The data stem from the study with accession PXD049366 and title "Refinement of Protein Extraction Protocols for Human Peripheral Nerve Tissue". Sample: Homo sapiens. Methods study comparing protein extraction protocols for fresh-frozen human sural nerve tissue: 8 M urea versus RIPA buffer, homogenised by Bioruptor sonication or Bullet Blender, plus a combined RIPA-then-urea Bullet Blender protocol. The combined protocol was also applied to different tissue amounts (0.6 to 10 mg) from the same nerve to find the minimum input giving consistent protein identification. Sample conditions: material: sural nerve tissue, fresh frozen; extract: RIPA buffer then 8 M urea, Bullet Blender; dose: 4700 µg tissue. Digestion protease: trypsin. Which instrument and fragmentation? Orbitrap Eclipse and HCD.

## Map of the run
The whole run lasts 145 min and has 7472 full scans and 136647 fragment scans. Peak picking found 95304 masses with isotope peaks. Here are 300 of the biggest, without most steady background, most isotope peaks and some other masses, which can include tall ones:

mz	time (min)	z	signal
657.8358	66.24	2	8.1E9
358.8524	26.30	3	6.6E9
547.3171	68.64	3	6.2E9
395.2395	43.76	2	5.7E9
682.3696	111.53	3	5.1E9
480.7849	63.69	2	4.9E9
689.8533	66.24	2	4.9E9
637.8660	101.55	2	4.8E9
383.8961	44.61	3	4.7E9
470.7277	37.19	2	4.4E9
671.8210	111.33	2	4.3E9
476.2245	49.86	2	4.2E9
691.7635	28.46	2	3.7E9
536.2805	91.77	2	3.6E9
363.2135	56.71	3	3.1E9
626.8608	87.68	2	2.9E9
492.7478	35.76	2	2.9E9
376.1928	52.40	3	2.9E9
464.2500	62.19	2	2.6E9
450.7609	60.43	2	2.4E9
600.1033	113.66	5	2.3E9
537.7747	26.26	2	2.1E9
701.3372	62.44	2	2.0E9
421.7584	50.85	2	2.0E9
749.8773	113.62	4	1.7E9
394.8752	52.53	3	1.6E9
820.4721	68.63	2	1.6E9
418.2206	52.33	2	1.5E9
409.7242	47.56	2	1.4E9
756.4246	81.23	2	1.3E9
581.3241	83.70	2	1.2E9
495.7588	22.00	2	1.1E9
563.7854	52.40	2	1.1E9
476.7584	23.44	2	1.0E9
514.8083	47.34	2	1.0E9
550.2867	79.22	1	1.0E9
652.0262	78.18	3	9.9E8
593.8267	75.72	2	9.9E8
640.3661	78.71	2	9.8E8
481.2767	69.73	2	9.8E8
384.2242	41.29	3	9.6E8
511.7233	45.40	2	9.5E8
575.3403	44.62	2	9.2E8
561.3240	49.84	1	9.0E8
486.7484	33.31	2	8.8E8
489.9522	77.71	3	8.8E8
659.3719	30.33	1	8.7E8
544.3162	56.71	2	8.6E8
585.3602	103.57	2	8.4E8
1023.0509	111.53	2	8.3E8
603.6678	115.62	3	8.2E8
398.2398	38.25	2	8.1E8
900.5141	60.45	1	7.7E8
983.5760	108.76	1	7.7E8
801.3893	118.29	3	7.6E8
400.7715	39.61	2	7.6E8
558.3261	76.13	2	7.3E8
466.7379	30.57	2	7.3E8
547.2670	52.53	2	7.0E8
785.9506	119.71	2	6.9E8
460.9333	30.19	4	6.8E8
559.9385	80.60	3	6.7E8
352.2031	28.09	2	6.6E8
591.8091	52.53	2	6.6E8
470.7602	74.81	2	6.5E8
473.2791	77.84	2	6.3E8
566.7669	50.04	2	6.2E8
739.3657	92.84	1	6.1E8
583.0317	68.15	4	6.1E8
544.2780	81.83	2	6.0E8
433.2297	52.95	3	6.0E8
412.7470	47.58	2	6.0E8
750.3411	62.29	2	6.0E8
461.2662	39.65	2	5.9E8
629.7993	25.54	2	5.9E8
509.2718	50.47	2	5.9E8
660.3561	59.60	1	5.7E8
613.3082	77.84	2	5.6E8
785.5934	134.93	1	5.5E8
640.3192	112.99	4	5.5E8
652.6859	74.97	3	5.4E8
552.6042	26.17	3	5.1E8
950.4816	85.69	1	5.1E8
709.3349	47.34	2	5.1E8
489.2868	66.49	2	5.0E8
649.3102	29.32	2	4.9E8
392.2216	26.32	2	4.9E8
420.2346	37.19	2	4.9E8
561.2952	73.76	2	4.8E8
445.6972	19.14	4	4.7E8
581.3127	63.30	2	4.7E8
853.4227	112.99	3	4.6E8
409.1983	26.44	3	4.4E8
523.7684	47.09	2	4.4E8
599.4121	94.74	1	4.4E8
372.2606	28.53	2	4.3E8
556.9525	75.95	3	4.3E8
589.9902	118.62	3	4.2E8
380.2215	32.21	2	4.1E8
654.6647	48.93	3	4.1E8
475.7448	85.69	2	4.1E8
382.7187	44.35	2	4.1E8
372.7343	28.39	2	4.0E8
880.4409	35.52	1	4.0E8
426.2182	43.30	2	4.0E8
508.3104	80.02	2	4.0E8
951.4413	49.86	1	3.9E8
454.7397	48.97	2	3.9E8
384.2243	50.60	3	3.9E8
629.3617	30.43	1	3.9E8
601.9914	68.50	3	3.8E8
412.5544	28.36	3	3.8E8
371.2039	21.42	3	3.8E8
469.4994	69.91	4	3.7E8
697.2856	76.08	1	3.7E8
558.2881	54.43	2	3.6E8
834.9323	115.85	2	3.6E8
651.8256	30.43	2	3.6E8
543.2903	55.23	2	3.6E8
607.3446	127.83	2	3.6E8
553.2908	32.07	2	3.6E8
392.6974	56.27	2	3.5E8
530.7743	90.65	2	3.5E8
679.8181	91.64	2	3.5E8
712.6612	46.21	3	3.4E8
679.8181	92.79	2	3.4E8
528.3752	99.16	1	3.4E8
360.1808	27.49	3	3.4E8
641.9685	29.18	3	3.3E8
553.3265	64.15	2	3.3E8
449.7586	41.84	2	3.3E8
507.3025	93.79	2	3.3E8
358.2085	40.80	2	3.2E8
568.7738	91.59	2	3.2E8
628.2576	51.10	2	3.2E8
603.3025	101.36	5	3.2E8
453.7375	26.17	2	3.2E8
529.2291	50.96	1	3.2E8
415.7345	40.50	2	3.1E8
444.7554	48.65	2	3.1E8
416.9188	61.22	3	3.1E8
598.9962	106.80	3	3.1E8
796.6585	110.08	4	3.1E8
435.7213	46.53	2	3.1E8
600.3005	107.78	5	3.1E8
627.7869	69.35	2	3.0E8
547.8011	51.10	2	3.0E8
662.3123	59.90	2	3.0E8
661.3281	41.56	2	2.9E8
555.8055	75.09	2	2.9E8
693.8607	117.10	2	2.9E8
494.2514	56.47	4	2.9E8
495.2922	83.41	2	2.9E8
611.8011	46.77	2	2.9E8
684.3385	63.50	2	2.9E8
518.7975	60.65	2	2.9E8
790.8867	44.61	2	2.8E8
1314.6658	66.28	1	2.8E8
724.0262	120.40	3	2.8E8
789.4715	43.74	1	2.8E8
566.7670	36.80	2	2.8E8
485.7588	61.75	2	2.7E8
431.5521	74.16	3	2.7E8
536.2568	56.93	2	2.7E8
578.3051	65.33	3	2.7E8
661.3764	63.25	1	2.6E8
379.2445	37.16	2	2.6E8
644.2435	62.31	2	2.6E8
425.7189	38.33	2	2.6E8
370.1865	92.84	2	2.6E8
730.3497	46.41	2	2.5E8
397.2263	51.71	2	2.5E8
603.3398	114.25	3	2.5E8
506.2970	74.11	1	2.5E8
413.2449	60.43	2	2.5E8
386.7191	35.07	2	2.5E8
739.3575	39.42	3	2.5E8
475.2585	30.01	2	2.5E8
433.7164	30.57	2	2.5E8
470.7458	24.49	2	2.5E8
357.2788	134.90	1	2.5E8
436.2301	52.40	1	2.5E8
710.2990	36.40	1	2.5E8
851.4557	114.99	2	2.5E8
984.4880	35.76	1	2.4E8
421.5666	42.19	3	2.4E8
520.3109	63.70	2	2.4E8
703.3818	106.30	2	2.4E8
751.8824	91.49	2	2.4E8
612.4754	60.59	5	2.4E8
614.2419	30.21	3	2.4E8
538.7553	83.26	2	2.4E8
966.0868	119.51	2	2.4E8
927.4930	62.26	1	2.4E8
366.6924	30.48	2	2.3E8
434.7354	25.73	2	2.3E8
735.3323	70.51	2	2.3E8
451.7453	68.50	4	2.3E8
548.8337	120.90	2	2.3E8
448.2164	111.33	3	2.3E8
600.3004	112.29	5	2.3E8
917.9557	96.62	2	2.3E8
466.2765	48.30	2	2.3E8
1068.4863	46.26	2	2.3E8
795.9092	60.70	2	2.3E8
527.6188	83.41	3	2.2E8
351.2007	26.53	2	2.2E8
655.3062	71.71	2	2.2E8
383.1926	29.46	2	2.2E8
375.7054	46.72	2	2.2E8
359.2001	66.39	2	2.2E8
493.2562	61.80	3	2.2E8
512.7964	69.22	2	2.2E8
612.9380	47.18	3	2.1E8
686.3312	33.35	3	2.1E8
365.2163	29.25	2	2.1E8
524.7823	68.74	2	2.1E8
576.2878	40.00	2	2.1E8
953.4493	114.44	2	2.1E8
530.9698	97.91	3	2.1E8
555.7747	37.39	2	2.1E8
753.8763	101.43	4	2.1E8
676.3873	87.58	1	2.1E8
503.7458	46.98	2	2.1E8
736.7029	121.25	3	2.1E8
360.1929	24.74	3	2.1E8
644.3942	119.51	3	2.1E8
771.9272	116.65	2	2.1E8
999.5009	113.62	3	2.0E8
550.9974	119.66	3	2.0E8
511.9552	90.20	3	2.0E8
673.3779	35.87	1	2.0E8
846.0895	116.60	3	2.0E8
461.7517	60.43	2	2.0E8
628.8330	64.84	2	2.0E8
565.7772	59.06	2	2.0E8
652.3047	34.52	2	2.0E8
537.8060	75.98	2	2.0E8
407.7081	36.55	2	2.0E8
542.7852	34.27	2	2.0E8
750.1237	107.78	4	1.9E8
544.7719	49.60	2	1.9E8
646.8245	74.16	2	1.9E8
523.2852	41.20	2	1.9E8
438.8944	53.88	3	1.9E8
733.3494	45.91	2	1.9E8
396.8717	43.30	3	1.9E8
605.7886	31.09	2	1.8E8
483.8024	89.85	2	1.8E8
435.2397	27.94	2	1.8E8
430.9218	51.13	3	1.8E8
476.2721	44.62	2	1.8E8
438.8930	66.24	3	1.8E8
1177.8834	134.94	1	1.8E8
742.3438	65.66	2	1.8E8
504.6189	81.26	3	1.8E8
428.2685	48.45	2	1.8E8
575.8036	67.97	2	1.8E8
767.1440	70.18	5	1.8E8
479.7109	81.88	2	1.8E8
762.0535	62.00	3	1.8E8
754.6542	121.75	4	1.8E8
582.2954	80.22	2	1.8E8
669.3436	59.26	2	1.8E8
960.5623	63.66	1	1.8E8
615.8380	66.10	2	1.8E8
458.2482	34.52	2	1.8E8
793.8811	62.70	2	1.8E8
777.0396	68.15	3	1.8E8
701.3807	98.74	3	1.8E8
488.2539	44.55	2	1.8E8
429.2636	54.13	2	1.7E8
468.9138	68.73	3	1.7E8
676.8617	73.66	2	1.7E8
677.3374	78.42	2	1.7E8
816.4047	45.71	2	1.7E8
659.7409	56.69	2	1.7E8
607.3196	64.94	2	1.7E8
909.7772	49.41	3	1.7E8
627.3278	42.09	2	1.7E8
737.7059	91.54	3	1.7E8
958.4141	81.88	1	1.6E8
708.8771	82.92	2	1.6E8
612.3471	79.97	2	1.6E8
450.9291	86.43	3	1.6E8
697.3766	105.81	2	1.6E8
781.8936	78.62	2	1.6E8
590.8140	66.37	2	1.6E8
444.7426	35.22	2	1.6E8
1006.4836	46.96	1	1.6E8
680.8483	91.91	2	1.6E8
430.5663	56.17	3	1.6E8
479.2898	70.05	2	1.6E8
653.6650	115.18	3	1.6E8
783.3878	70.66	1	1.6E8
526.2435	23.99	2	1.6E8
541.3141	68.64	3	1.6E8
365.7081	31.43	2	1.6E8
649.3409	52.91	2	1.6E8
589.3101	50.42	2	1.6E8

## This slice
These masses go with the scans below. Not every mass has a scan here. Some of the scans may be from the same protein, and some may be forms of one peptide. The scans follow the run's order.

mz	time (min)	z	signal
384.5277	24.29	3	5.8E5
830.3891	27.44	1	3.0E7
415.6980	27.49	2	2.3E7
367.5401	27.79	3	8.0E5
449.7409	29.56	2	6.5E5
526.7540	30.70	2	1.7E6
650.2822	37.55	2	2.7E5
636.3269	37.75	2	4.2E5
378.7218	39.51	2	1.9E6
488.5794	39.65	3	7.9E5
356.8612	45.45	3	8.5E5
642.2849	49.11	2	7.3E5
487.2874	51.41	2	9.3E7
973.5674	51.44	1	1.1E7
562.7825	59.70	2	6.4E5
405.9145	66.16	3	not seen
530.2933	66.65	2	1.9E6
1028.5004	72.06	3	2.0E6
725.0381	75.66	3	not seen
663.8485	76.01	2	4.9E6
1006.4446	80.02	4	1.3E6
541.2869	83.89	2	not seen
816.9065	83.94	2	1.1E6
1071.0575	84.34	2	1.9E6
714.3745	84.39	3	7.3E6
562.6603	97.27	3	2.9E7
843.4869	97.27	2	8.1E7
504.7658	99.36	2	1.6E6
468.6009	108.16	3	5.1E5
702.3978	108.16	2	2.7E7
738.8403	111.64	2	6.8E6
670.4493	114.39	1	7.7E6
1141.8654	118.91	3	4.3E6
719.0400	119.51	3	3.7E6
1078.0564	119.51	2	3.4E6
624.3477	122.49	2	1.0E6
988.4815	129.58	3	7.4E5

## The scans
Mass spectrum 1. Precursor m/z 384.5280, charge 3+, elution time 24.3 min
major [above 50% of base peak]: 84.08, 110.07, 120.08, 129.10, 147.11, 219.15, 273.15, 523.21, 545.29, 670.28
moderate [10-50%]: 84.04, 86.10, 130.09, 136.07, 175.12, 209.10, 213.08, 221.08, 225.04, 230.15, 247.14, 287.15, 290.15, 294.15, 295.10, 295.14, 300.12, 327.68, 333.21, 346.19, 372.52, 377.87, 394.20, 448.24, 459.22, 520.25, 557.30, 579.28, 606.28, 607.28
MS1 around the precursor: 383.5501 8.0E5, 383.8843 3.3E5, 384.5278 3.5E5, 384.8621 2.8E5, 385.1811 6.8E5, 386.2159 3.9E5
Proposed peptides:
1) FRQ(+0.98)SSPDSVK 95%
Protein: Collagen alpha-3(VI) chain (COL6A3, P12111)
Annotation: y1 (147.11), y3 (333.21), y4 (448.24), y5 (545.29), y5++ (273.15), b4 (520.25), b5 (607.28), y1-H2O (129.10), y1-NH3 (130.09), b2-NH3 (287.15), b5-H2O++ (295.14), a5 (579.28), SPD internal (300.12), Imm-K-NH3 (84.08), Imm-F (120.08)

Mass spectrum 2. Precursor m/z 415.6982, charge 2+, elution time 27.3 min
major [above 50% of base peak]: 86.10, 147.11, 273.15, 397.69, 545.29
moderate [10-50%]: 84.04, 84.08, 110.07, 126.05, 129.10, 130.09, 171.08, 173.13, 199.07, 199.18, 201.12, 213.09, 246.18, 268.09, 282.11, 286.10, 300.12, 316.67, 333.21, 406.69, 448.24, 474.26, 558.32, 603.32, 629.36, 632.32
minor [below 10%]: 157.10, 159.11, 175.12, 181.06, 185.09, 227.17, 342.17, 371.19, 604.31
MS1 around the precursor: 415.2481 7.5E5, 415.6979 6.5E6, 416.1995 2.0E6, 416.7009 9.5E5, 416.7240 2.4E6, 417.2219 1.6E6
Compared with scan 1, the neutral mass is about 321.18 Da lighter. Shared peaks include scan 1's y1, y3, y4, y5 and y5++. Moved by the same mass: scan 1's b4 to 199.07 (b2 here), b5 to 286.10 (b3 here).
Proposed peptides:
1) (-17.03)-QSSPDSVK 99%
Protein: Collagen alpha-3(VI) chain (COL6A3, P12111)
Annotation: y1 (147.11), y2 (246.18), y3 (333.21), y4 (448.24), y5 (545.29), y5++ (273.15), y6 (632.32), y6++ (316.67), b2 (199.07), b3 (286.10), y1-H2O (129.10), y1-NH3 (130.09), b2-H2O (181.06), b3-H2O (268.09), a1 (84.04), a2 (171.08), precursor-H2O++ (406.69), SP-CO internal (157.10), SP internal (185.09), PD internal (213.09), SPD-H2O internal (282.11), SPD internal (300.12), Imm-K-NH3 (84.08)

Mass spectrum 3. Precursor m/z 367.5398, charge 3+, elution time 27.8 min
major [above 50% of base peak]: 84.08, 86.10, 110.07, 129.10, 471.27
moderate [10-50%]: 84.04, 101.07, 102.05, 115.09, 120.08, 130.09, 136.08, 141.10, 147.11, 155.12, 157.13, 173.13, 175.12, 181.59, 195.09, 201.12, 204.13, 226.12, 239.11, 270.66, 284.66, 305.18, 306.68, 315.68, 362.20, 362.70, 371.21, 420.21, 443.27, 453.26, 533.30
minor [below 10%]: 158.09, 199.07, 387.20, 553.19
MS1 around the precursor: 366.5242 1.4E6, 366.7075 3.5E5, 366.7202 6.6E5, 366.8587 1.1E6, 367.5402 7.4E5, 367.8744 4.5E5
Proposed peptides:
1) LRGGSPLN(+0.98)TGK 99%
Protein: Collagen alpha-3(VI) chain (COL6A3, P12111)
Annotation: y1 (147.11), y2 (204.13), y3 (305.18), y4 (420.21), y5 (533.30), y6++ (315.68), b5 (471.27), b6++ (284.66), y1-H2O (129.10), y1-NH3 (130.09), b5-H2O (453.26), a5 (443.27), Imm-K-NH3 (84.08), Imm-L/I (86.10)

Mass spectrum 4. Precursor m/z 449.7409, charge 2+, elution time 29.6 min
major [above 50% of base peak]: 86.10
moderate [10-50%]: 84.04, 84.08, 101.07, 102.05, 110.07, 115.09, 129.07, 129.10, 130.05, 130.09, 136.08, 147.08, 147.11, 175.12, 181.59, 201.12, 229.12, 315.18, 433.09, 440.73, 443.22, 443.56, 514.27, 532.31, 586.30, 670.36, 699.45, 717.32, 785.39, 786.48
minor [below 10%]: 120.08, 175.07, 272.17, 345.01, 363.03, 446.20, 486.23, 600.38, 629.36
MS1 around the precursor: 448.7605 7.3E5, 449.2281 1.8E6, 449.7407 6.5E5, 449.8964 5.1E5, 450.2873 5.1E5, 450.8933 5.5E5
Proposed peptides:
1) SPTAQAAPR 35%
Protein: a variant or close relative of KH domain-containing RNA-binding protein QKI (QKI, Q96PU8), if the peptide is right
Annotation: y1 (175.12), y2 (272.17), precursor-H2O++ (440.73), Imm-Q-NH3 (84.04), Imm-Q (101.07)
Further peaks fit a co-eluting peptide: SSDRVDGPASNLK [z=3] - y1 (147.11), b2 (175.07), b4 (446.20), y5 (532.31), y6 (629.36), b7 (717.32)

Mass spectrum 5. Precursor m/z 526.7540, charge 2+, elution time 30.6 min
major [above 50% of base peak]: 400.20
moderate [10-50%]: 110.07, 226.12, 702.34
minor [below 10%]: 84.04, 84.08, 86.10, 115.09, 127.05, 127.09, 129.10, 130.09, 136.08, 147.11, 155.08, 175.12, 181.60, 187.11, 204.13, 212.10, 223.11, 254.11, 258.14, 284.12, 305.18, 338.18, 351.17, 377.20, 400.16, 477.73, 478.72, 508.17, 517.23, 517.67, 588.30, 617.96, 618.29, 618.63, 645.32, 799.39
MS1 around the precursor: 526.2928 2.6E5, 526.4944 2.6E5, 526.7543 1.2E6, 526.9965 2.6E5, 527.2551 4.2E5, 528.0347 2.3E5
Proposed peptides:
1) D(-18.01)GVPGGPGETGK 85%
Protein: Collagen alpha-3(VI) chain (COL6A3, P12111)
Annotation: y1 (147.11), y2 (204.13), y3 (305.18), y6 (588.30), y7 (645.32), y8 (702.34), y9 (799.39), y9++ (400.20), b3 (254.11), b4 (351.17), y1-H2O (129.10), y1-NH3 (130.09), y2-NH3 (187.11), a2 (127.05), a3 (226.12), PG-CO internal (127.09), PG internal (155.08), PGG internal (212.10), PGE internal (284.12), Imm-E-H2O (84.04), Imm-K-NH3 (84.08)

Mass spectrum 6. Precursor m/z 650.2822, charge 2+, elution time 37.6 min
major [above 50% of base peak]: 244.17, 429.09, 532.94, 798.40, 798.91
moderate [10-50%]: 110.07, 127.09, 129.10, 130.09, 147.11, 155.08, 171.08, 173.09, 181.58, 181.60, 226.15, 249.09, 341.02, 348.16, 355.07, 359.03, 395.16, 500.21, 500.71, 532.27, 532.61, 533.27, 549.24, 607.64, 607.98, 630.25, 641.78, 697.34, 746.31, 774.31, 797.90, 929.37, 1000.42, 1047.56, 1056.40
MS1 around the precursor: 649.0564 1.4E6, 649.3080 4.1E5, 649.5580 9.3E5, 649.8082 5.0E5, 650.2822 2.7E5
Proposed peptides:
1) M(+15.99)TVTDQVNC(+47.98)PK 90%
Protein: Apolipoprotein D (APOD, P05090)
Annotation: y1 (147.11), y2 (244.17), y3 (395.16), b2 (249.09), b3 (348.16), b9 (1056.40), y1-H2O (129.10), y1-NH3 (130.09), y2-H2O (226.15)

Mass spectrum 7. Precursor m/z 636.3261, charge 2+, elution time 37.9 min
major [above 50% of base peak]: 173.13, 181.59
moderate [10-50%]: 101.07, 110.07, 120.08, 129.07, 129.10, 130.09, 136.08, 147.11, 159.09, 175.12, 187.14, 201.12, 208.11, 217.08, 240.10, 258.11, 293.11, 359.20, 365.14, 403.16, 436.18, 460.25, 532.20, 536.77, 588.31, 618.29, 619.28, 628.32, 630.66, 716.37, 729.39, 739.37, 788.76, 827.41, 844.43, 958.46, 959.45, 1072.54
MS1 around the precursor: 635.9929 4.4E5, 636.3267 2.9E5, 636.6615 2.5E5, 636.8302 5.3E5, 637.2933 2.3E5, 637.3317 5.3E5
Proposed peptides:
1) QALDQRQEQR 99%
Protein: Multiple epidermal growth factor-like domains protein 8 (MEGF8, Q7Z7M0)
Annotation: y1 (175.12), y5 (716.37), y6 (844.43), y7 (959.45), y8 (1072.54), y8++ (536.77), y6-NH3 (827.41), a1 (101.07)

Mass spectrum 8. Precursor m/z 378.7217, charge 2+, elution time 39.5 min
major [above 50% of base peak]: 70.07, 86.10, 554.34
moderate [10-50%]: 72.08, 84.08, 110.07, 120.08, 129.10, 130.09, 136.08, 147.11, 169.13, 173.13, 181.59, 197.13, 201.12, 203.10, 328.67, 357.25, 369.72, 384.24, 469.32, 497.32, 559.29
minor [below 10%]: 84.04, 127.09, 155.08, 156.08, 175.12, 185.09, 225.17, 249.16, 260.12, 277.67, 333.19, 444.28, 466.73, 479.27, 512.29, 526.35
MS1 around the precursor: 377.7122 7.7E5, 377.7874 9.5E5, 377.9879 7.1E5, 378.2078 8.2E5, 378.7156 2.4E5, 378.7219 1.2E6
Proposed peptides:
1) RLNIGPS 55%
Protein: Collagen alpha-3(VI) chain (COL6A3, P12111), if the peptide is right
Annotation: y2 (203.10), y3 (260.12), b3 (384.24), b4 (497.32), b4++ (249.16), b5 (554.34), b5++ (277.67), y2-H2O (185.09), a4 (469.32), a5 (526.35), precursor-H2O++ (369.72), GP-CO internal (127.09), GP internal (155.08), Imm-P (70.07), Imm-L/I (86.10)

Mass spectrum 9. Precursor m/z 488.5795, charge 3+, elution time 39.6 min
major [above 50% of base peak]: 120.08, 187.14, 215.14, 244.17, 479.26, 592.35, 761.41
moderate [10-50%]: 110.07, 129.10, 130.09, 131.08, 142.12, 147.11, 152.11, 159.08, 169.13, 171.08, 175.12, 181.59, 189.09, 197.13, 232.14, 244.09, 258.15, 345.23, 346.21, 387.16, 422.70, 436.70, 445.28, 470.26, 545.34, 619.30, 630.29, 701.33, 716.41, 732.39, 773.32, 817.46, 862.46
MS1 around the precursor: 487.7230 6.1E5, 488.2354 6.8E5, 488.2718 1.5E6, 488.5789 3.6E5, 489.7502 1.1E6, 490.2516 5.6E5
Proposed peptides:
1) DGSRDQNVFVAQK 90%
Protein: Collagen alpha-3(VI) chain (COL6A3, P12111)
Annotation: y1 (147.11), y3 (346.21), y4 (445.28), y5 (592.35), b7 (773.32), b7++ (387.16), b8++ (436.70), y1-H2O (129.10), y1-NH3 (130.09), y2-NH3 (258.15), Imm-F (120.08)

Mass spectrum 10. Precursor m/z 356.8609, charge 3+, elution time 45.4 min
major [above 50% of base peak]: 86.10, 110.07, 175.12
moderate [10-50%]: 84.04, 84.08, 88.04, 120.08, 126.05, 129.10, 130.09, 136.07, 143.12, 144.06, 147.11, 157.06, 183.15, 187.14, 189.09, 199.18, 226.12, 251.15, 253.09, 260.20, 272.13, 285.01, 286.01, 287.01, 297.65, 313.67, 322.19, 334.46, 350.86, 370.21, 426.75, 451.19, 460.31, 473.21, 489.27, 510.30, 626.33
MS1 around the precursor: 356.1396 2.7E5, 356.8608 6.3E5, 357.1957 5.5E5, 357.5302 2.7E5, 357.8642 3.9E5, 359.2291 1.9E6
Proposed peptides:
1) DTILHDNLK 99%
Protein: Guanine nucleotide-binding protein subunit alpha-13 (GNA13, Q14344)
Annotation: y1 (147.11), y2 (260.20), y4 (489.27), y5 (626.33), y5++ (313.67), y6++ (370.21), y7++ (426.75), y1-H2O (129.10), y1-NH3 (130.09), a1 (88.04), a2 (189.09), precursor-H2O+++ (350.86), Imm-K-NH3 (84.08), Imm-L/I (86.10), Imm-H (110.07)

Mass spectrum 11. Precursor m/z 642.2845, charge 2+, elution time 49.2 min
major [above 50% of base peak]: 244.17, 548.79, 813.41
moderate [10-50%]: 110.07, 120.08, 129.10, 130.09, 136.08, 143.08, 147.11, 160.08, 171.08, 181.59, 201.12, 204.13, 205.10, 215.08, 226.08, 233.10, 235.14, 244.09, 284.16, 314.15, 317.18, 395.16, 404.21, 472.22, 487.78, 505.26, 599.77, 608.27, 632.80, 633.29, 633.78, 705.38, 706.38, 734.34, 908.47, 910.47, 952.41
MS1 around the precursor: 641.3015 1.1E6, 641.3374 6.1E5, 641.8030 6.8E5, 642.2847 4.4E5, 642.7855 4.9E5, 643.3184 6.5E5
Compared with scan 6, this peptide measures about 16.00 Da lighter. Recurring here: scan 6's y1, y2 and y3. Shifted by that mass: that scan's b2 to 233.10.
Proposed peptides:
1) MTVTDQVNC(+47.98)PK 90%
Protein: Apolipoprotein D (APOD, P05090)
Annotation: y1 (147.11), y2 (244.17), y3 (395.16), y5 (608.27), y8 (952.41), b2 (233.10), y1-H2O (129.10), y1-NH3 (130.09), b2-H2O (215.08), b3-H2O (314.15), a2 (205.10), precursor-H2O++ (633.29)

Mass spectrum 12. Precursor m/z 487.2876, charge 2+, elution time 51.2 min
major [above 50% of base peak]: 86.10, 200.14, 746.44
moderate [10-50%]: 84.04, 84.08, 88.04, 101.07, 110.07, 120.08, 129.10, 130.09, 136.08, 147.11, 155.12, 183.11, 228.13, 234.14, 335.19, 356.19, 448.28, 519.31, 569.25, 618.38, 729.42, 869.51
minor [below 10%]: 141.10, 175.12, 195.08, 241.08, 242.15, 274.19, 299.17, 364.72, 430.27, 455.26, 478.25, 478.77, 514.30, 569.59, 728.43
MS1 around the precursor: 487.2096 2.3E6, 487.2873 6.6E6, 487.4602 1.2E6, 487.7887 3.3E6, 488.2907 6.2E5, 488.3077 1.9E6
Proposed peptides:
1) NLQVALTSK 99%
Protein: Collagen alpha-3(VI) chain (COL6A3, P12111)
Annotation: y1 (147.11), y2 (234.14), y3 (335.19), y4 (448.28), y5 (519.31), y6 (618.38), y7 (746.44), y8++ (430.27), b2 (228.13), b3 (356.19), b4 (455.26), y1-H2O (129.10), y1-NH3 (130.09), y7-H2O (728.43), y7-NH3 (729.42), y7-H2O++ (364.72), a2 (200.14), precursor-NH3++ (478.77), LQ internal (242.15), QVA internal (299.17), Imm-Q-NH3 (84.04), Imm-K-NH3 (84.08), Imm-L/I (86.10), Imm-Q (101.07)

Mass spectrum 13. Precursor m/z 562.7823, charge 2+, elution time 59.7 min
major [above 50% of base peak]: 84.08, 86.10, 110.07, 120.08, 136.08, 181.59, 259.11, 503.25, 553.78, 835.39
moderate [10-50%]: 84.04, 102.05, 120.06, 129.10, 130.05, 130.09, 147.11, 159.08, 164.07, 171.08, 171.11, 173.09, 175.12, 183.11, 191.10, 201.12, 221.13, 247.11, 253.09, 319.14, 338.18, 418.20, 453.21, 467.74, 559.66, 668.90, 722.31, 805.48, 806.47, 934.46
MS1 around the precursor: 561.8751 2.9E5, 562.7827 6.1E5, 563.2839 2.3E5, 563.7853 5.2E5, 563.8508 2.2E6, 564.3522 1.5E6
Proposed peptides:
1) SLHDPDGLVAT 99%
Protein: Adipocyte plasma membrane-associated protein (APMAP, Q9HDC9)
Annotation: y1 (120.06), y2 (191.10), b2 (201.12), b3 (338.18), b4 (453.21), b7 (722.31), b8 (835.39), b8++ (418.20), b9 (934.46), b9++ (467.74), b10++ (503.25), y1-H2O (102.05), y2-H2O (173.09), b2-H2O (183.11), precursor-H2O++ (553.78), GL internal (171.11), HD internal (253.09), Imm-L/I (86.10), Imm-H (110.07)

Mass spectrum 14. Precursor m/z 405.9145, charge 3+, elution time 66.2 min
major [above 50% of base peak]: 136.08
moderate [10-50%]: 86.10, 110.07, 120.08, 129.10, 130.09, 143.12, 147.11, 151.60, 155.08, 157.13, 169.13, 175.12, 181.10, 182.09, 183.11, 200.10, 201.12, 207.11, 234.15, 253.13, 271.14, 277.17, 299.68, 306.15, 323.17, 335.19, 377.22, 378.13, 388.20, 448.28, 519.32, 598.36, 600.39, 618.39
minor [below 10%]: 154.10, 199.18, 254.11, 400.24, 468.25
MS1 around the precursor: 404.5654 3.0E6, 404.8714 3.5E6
Against scan 12, this peptide measures about 242.16 Da heavier. The peaks in common include scan 12's y1, y2, y3, y4, y5 and y6. Moved by the same mass: scan 12's b3 to 598.36 (b5 here).
Proposed peptides:
1) IKN(+0.98)LQVALTSK 70%
2) IKNLQ(+0.98)VALTSK 25%
Same sequence; the site is what is uncertain.
Protein: Collagen alpha-3(VI) chain (COL6A3, P12111)
Annotation for the first candidate: y1 (147.11), y2 (234.15), y3 (335.19), y4 (448.28), y5 (519.32), y6 (618.39), b5 (598.36), b5++ (299.68), y1-H2O (129.10), y1-NH3 (130.09), precursor-NH3+++ (400.24), Imm-L/I (86.10)

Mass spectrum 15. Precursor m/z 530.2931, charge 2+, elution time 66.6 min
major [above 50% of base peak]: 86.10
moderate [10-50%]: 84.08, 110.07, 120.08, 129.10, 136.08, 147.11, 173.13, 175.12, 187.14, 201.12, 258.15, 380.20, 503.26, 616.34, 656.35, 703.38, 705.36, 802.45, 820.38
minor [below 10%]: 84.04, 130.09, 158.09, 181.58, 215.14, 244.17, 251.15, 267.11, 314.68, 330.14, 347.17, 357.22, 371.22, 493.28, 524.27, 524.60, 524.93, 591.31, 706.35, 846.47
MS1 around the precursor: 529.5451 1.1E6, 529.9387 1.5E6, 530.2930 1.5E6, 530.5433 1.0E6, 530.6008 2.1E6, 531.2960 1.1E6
Proposed peptides:
1) SGIVSLGVGDR 99%
Protein: Collagen alpha-3(VI) chain (COL6A3, P12111)
Annotation: y1 (175.12), y3 (347.17), y5 (503.26), y6 (616.34), y7 (703.38), y8 (802.45), b3 (258.15), b4 (357.22), y1-NH3 (158.09), y3-NH3 (330.14), SL-CO internal (173.13), SL internal (201.12), Imm-L/I (86.10)

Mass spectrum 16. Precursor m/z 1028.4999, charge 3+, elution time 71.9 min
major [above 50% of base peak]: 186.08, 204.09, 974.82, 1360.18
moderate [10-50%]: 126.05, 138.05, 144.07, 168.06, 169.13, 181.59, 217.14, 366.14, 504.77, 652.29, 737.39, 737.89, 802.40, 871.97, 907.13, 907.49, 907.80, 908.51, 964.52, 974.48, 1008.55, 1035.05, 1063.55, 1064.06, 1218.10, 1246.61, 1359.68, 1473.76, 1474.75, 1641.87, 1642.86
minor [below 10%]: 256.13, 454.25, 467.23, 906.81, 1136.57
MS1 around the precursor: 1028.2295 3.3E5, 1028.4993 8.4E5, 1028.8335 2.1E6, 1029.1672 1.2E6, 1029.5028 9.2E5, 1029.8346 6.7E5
Proposed peptides: unassigned

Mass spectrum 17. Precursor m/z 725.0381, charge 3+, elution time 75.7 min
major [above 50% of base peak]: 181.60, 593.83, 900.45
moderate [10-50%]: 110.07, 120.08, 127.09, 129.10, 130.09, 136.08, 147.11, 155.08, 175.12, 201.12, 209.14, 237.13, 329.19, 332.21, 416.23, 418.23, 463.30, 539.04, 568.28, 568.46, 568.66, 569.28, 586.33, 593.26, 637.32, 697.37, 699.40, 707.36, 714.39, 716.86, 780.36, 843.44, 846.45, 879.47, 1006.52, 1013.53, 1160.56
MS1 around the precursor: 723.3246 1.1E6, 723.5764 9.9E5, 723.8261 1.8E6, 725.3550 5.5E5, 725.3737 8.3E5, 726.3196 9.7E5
Proposed peptides:
1) GAQGPAGP(+15.99)AGPP(+15.99)GLIGEQGISGPR 20%
2) GAQGP(+15.99)AGPAGPP(+15.99)GLIGEQGISGPR 15%
Same sequence; the site is what is uncertain.
Protein: Collagen alpha-3(VI) chain (COL6A3, P12111), if the peptide is right
Annotation for the first candidate: y1 (175.12), y3 (329.19), y4 (416.23), y6 (586.33), y7 (714.39), y8 (843.44), y9 (900.45), y10 (1013.53), y14++ (697.37), y18++ (846.45), b10 (780.36), b14 (1160.56)

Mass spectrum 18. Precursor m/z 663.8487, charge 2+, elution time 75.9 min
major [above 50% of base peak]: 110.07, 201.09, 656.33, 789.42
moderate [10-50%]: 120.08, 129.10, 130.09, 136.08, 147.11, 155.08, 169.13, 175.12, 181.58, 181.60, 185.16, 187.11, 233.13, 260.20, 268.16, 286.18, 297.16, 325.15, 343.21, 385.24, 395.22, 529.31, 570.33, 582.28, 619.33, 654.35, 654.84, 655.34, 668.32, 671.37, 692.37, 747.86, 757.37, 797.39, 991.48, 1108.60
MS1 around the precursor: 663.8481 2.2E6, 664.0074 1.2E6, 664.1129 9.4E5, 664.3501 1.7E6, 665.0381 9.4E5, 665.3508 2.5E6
Proposed peptides:
1) VSVVANTPSGPVEA 90%
Protein: Collagen alpha-3(VI) chain (COL6A3, P12111)
Annotation: y7 (656.33), y8 (757.37), b2 (187.11), b3 (286.18), b4 (385.24), b6 (570.33), b7 (671.37), b12 (1108.60), y2-H2O (201.09), b3-H2O (268.16), b7-NH3 (654.35), precursor-H2O++ (654.84), precursor-NH3++ (655.34)

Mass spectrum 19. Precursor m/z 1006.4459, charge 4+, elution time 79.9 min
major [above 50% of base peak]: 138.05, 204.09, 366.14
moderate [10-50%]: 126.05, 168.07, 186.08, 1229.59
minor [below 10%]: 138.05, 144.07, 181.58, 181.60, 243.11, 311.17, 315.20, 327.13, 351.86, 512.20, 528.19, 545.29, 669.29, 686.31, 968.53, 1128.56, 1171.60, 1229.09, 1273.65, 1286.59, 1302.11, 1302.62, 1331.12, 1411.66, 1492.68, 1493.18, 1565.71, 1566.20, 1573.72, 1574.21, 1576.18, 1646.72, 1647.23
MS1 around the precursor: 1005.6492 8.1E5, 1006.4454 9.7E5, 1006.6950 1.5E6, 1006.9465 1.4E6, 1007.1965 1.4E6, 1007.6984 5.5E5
Proposed peptides: no reliable match

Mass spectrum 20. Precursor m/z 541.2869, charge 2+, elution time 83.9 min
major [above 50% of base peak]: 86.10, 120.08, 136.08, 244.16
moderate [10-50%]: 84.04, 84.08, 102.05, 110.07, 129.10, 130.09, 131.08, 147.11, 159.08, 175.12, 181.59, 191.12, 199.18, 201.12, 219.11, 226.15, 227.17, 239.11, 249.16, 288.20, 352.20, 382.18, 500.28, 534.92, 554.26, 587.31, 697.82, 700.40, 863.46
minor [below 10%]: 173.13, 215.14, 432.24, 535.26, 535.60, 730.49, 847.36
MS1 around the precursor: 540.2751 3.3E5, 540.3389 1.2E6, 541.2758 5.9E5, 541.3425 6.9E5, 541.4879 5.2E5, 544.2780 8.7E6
Proposed peptides:
1) AFYLSPDIR 99%
Protein: Collagen alpha-3(VI) chain (COL6A3, P12111)
Annotation: y1 (175.12), y2 (288.20), y4 (500.28), y5 (587.31), y6 (700.40), y7 (863.46), y7++ (432.24), b2 (219.11), b3 (382.18), a2 (191.12), LS-CO internal (173.13), LS internal (201.12), Imm-L/I (86.10), Imm-F (120.08), Imm-Y (136.08)

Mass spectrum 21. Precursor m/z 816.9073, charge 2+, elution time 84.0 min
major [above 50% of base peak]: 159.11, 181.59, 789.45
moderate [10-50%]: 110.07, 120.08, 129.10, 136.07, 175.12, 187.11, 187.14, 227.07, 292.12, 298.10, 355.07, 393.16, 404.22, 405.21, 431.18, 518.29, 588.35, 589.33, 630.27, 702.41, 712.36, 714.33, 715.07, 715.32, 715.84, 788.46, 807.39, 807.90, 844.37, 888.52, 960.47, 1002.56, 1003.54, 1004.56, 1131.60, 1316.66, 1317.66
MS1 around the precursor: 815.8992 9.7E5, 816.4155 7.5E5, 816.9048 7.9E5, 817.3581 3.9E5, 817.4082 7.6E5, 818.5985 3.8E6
Proposed peptides:
1) SVEDAQDVSLALTQ(+0.98)R 95%
Protein: Collagen alpha-3(VI) chain (COL6A3, P12111)
Annotation: y1 (175.12), y3 (405.21), y4 (518.29), y5 (589.33), y6 (702.41), y7 (789.45), y8 (888.52), y9 (1003.54), y10 (1131.60), y12 (1317.66), b2 (187.11), b4 (431.18), b6 (630.27), b8 (844.37), a2 (159.11), precursor-H2O++ (807.90)

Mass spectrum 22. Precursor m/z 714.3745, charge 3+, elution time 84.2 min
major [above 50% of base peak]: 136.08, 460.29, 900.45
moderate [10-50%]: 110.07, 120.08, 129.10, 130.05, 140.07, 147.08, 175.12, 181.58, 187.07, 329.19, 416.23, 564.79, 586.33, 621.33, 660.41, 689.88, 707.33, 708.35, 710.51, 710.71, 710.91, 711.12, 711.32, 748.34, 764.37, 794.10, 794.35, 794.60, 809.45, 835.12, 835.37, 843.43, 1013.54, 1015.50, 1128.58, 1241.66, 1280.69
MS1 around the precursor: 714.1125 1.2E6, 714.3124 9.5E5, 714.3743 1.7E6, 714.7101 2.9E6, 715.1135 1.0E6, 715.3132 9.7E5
Proposed peptides:
1) GAQGPAGPAGPPGLIGEQGISGPR 90%
Protein: Collagen alpha-3(VI) chain (COL6A3, P12111)
Annotation: y1 (175.12), y3 (329.19), y4 (416.23), y6 (586.33), y8 (843.43), y9 (900.45), y10 (1013.54), y13 (1280.69), b10 (764.37), b13 (1015.50), b14 (1128.58), b15 (1241.66)

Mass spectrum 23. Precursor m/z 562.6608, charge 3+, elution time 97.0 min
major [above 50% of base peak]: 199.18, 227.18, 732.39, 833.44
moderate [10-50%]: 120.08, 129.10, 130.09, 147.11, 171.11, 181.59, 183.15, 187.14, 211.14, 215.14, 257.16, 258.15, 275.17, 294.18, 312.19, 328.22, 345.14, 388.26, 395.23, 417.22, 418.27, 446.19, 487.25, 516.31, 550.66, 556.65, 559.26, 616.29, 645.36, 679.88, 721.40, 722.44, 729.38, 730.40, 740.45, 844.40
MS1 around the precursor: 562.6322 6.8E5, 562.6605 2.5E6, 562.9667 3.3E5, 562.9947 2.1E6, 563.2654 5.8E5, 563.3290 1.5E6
Proposed peptides:
1) LLTPITTLTSEQIQK 99%
Protein: Collagen alpha-3(VI) chain (COL6A3, P12111)
Annotation: y1 (147.11), y2 (275.17), y3 (388.26), y4 (516.31), y5 (645.36), y6 (732.39), y7 (833.44), y7++ (417.22), y12++ (679.88), b2 (227.18), b3 (328.22), b7 (740.45), y1-H2O (129.10), y1-NH3 (130.09), y2-H2O (257.16), y2-NH3 (258.15), y13-H2O++ (721.40), b7-H2O (722.44), a2 (199.18), precursor-H2O+++ (556.65), PI-CO internal (183.15), LT-CO internal (187.14), PI internal (211.14), LT internal (215.14), LTP-H2O internal (294.18), LTP internal (312.19), SEQ internal (345.14), TSEQ internal (446.19)
Further peaks fit a co-eluting peptide: MDVNVGDIDIEGPEGK [z=3] - y5 (487.25), y6 (616.29), y7 (729.38), y8 (844.40)

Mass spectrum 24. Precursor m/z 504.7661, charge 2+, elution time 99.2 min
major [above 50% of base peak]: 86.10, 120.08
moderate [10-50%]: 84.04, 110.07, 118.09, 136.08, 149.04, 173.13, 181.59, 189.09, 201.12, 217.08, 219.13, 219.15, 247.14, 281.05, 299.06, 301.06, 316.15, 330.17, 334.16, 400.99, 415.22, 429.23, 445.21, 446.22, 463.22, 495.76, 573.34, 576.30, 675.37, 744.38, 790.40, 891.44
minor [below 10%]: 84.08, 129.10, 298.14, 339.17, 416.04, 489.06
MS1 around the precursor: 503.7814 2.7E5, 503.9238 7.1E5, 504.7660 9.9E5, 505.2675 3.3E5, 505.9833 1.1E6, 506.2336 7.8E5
Proposed peptides:
1) FVSEIVDTV 99%
Protein: Collagen alpha-3(VI) chain (COL6A3, P12111)
Annotation: y1 (118.09), y2 (219.13), y3 (334.16), b2 (247.14), b4 (463.22), b5 (576.30), b6 (675.37), b7 (790.40), b8 (891.44), y2-H2O (201.12), y3-H2O (316.15), y4-H2O (415.22), y7-H2O (744.38), b4-H2O (445.21), a2 (219.15), precursor-H2O++ (495.76), SE-CO internal (189.09), SE internal (217.08), SEI internal (330.17), VSEI internal (429.23), Imm-E-H2O (84.04), Imm-L/I (86.10), Imm-F (120.08)

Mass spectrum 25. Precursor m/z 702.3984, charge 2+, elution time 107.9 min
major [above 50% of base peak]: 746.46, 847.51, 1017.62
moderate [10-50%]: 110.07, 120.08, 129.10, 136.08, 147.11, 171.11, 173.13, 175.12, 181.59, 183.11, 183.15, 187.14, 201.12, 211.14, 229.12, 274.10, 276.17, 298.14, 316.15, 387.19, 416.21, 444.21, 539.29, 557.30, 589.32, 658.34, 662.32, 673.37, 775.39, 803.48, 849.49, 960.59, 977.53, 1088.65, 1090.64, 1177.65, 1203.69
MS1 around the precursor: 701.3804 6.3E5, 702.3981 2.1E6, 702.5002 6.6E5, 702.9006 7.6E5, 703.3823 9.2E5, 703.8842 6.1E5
Proposed peptides:
1) LSDAGITPLFLTR 99%
Protein: Collagen alpha-3(VI) chain (COL6A3, P12111)
Annotation: y1 (175.12), y2 (276.17), y6 (746.46), y7 (847.51), y8 (960.59), y9 (1017.62), y10 (1088.65), y11 (1203.69), b2 (201.12), b3 (316.15), b4 (387.19), b5 (444.21), b6 (557.30), b7 (658.34), b2-H2O (183.11), b3-H2O (298.14), b6-H2O (539.29), a2 (173.13), a5 (416.21), GI internal (171.11), PL-CO internal (183.15), PL internal (211.14), Imm-F (120.08)

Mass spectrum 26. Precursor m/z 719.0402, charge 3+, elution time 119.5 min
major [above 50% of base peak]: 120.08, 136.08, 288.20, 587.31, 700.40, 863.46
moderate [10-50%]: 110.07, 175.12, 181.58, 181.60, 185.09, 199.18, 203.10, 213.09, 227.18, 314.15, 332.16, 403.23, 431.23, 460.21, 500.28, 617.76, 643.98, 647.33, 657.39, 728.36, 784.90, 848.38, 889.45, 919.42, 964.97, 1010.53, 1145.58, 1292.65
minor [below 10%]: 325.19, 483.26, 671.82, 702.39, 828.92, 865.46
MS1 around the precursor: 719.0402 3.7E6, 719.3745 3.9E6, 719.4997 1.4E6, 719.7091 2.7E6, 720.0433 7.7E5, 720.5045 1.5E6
Compared with scan 20, this peptide measures about 1073.54 Da heavier. Recurring here: that scan's y1, y2, y4, y5, y6 and y7. Moved by the same mass: that scan's b2 to 1292.65 (b12 here).
Proposed peptides:
1) LLPSFVSSENAFYLSPDIR 99%
Protein: Collagen alpha-3(VI) chain (COL6A3, P12111)
Annotation: y1 (175.12), y2 (288.20), y3 (403.23), y4 (500.28), y5 (587.31), y6 (700.40), y7 (863.46), y8 (1010.53), y17++ (964.97), b2 (227.18), b6 (657.39), b11 (1145.58), b12 (1292.65), y4-NH3 (483.26), a2 (199.18), PS internal (185.09), PD internal (213.09), PSF-H2O internal (314.15), PSF internal (332.16), PSFV internal (431.23), Imm-F (120.08), Imm-Y (136.08)

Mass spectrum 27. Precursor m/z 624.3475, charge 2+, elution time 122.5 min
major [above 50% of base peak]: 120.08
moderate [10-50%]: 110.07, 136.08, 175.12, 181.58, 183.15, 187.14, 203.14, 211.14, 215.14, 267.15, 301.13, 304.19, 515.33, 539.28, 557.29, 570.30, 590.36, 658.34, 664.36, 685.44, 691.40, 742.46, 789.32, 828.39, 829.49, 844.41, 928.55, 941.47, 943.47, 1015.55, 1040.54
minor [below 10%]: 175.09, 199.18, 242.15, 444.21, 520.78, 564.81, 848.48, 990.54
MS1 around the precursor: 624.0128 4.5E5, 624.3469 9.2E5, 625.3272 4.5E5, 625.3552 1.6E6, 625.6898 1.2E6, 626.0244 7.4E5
Relative to scan 25, the neutral mass is about 156.10 Da lighter. The peaks in common include scan 25's b5, b6 and b7. Shifted by that mass: scan 25's y6 to 590.36 (y5 here), y7 to 691.40 (y6 here).
Proposed peptides:
1) LSDAGITPLFLT 80%
Protein: Collagen alpha-3(VI) chain (COL6A3, P12111), if the peptide is right
Annotation: y5 (590.36), y6 (691.40), b5 (444.21), b6 (557.29), b7 (658.34), b10 (1015.55), y2-H2O (215.14), b6-H2O (539.28), AGI internal (242.15), Imm-F (120.08)

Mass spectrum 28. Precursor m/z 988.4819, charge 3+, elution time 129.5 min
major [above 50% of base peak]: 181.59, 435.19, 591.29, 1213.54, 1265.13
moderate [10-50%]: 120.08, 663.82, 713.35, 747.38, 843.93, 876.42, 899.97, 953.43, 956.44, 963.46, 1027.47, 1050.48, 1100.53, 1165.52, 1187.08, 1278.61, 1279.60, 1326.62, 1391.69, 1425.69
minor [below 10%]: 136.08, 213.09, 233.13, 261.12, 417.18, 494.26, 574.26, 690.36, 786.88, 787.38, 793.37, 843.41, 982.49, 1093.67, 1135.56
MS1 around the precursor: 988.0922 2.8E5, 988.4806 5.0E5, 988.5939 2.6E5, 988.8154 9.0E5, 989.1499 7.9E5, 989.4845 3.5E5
Proposed peptides:
1) YPPPAVESDAADIVFLIDSSEGVRPDGF 98%
Protein: Collagen alpha-3(VI) chain (COL6A3, P12111)
Annotation: y4 (435.19), y5 (591.29), y6 (690.36), y7 (747.38), y8 (876.42), y9 (963.46), y10 (1050.48), y11 (1165.52), y12 (1278.61), y13 (1391.69), b2 (261.12), b9 (956.44), b10 (1027.47), b12 (1213.54), b13 (1326.62), b14 (1425.69), b24++ (1265.13), y4-H2O (417.18), y5-NH3 (574.26), a2 (233.13), precursor-H2O+++ (982.49), PD internal (213.09), PPAVE internal (494.26), Imm-F (120.08), Imm-Y (136.08)

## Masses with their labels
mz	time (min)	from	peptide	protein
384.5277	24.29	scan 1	FRQ(+0.98)SSPDSVK	COL6A3
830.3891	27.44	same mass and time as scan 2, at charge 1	(-17.03)-QSSPDSVK	COL6A3
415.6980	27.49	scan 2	(-17.03)-QSSPDSVK	COL6A3
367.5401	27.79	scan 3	LRGGSPLN(+0.98)TGK	COL6A3
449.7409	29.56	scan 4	SPTAQAAPR (only a guess)	a variant or close relative of QKI, if the peptide is right
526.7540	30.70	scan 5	D(-18.01)GVPGGPGETGK	COL6A3
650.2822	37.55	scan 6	M(+15.99)TVTDQVNC(+47.98)PK	APOD
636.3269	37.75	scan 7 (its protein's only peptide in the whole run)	QALDQRQEQR	MEGF8 (rests on one peptide)
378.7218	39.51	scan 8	RLNIGPS (uncertain)	COL6A3, if the peptide is right
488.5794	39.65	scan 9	DGSRDQNVFVAQK	COL6A3
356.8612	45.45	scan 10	DTILHDNLK	GNA13
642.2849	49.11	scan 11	MTVTDQVNC(+47.98)PK	APOD
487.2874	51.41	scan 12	NLQVALTSK	COL6A3
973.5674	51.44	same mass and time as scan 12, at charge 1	NLQVALTSK	COL6A3
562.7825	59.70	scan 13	SLHDPDGLVAT	APMAP
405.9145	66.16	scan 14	IKN(+0.98)LQVALTSK (site uncertain)	COL6A3
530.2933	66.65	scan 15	SGIVSLGVGDR	COL6A3
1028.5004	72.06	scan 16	unknown	-
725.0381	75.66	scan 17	GAQGPAGP(+15.99)AGPP(+15.99)GLIGEQGISGPR (only a guess)	COL6A3, if the peptide is right
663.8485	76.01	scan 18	VSVVANTPSGPVEA	COL6A3
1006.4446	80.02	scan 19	unknown	-
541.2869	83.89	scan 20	AFYLSPDIR	COL6A3
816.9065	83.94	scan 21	SVEDAQDVSLALTQ(+0.98)R	COL6A3
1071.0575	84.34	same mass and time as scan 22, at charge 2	GAQGPAGPAGPPGLIGEQGISGPR	COL6A3
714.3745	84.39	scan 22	GAQGPAGPAGPPGLIGEQGISGPR	COL6A3
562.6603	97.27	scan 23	LLTPITTLTSEQIQK	COL6A3
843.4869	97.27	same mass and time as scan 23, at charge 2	LLTPITTLTSEQIQK	COL6A3
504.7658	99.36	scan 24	FVSEIVDTV	COL6A3
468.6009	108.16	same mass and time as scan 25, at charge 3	LSDAGITPLFLTR	COL6A3
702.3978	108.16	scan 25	LSDAGITPLFLTR	COL6A3
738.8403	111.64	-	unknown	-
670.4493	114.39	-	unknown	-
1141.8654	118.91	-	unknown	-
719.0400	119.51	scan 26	LLPSFVSSENAFYLSPDIR	COL6A3
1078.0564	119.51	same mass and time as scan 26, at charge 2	LLPSFVSSENAFYLSPDIR	COL6A3
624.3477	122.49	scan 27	LSDAGITPLFLT (uncertain)	COL6A3, if the peptide is right
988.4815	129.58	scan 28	YPPPAVESDAADIVFLIDSSEGVRPDGF	COL6A3

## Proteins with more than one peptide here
- Scans 1, 2, 3, 5, 9, 12, 14, 15, 18, 20, 21, 22, 23, 24, 25, 26 and 28: 17 peptides of Collagen alpha-3(VI) chain (COL6A3, P12111). These scans cover residues 1404-1418, 1425-1452, 1508-1518, 1566-1576, 1661-1669, 1755-1769, 1844-1856, 1887-1900, 1937-1946, 2185-2196, 2228-2251, 2473-2483, 2533-2545 and 2815-2833 of its 3177 residues. Scans 8, 17 and 27 may belong here too.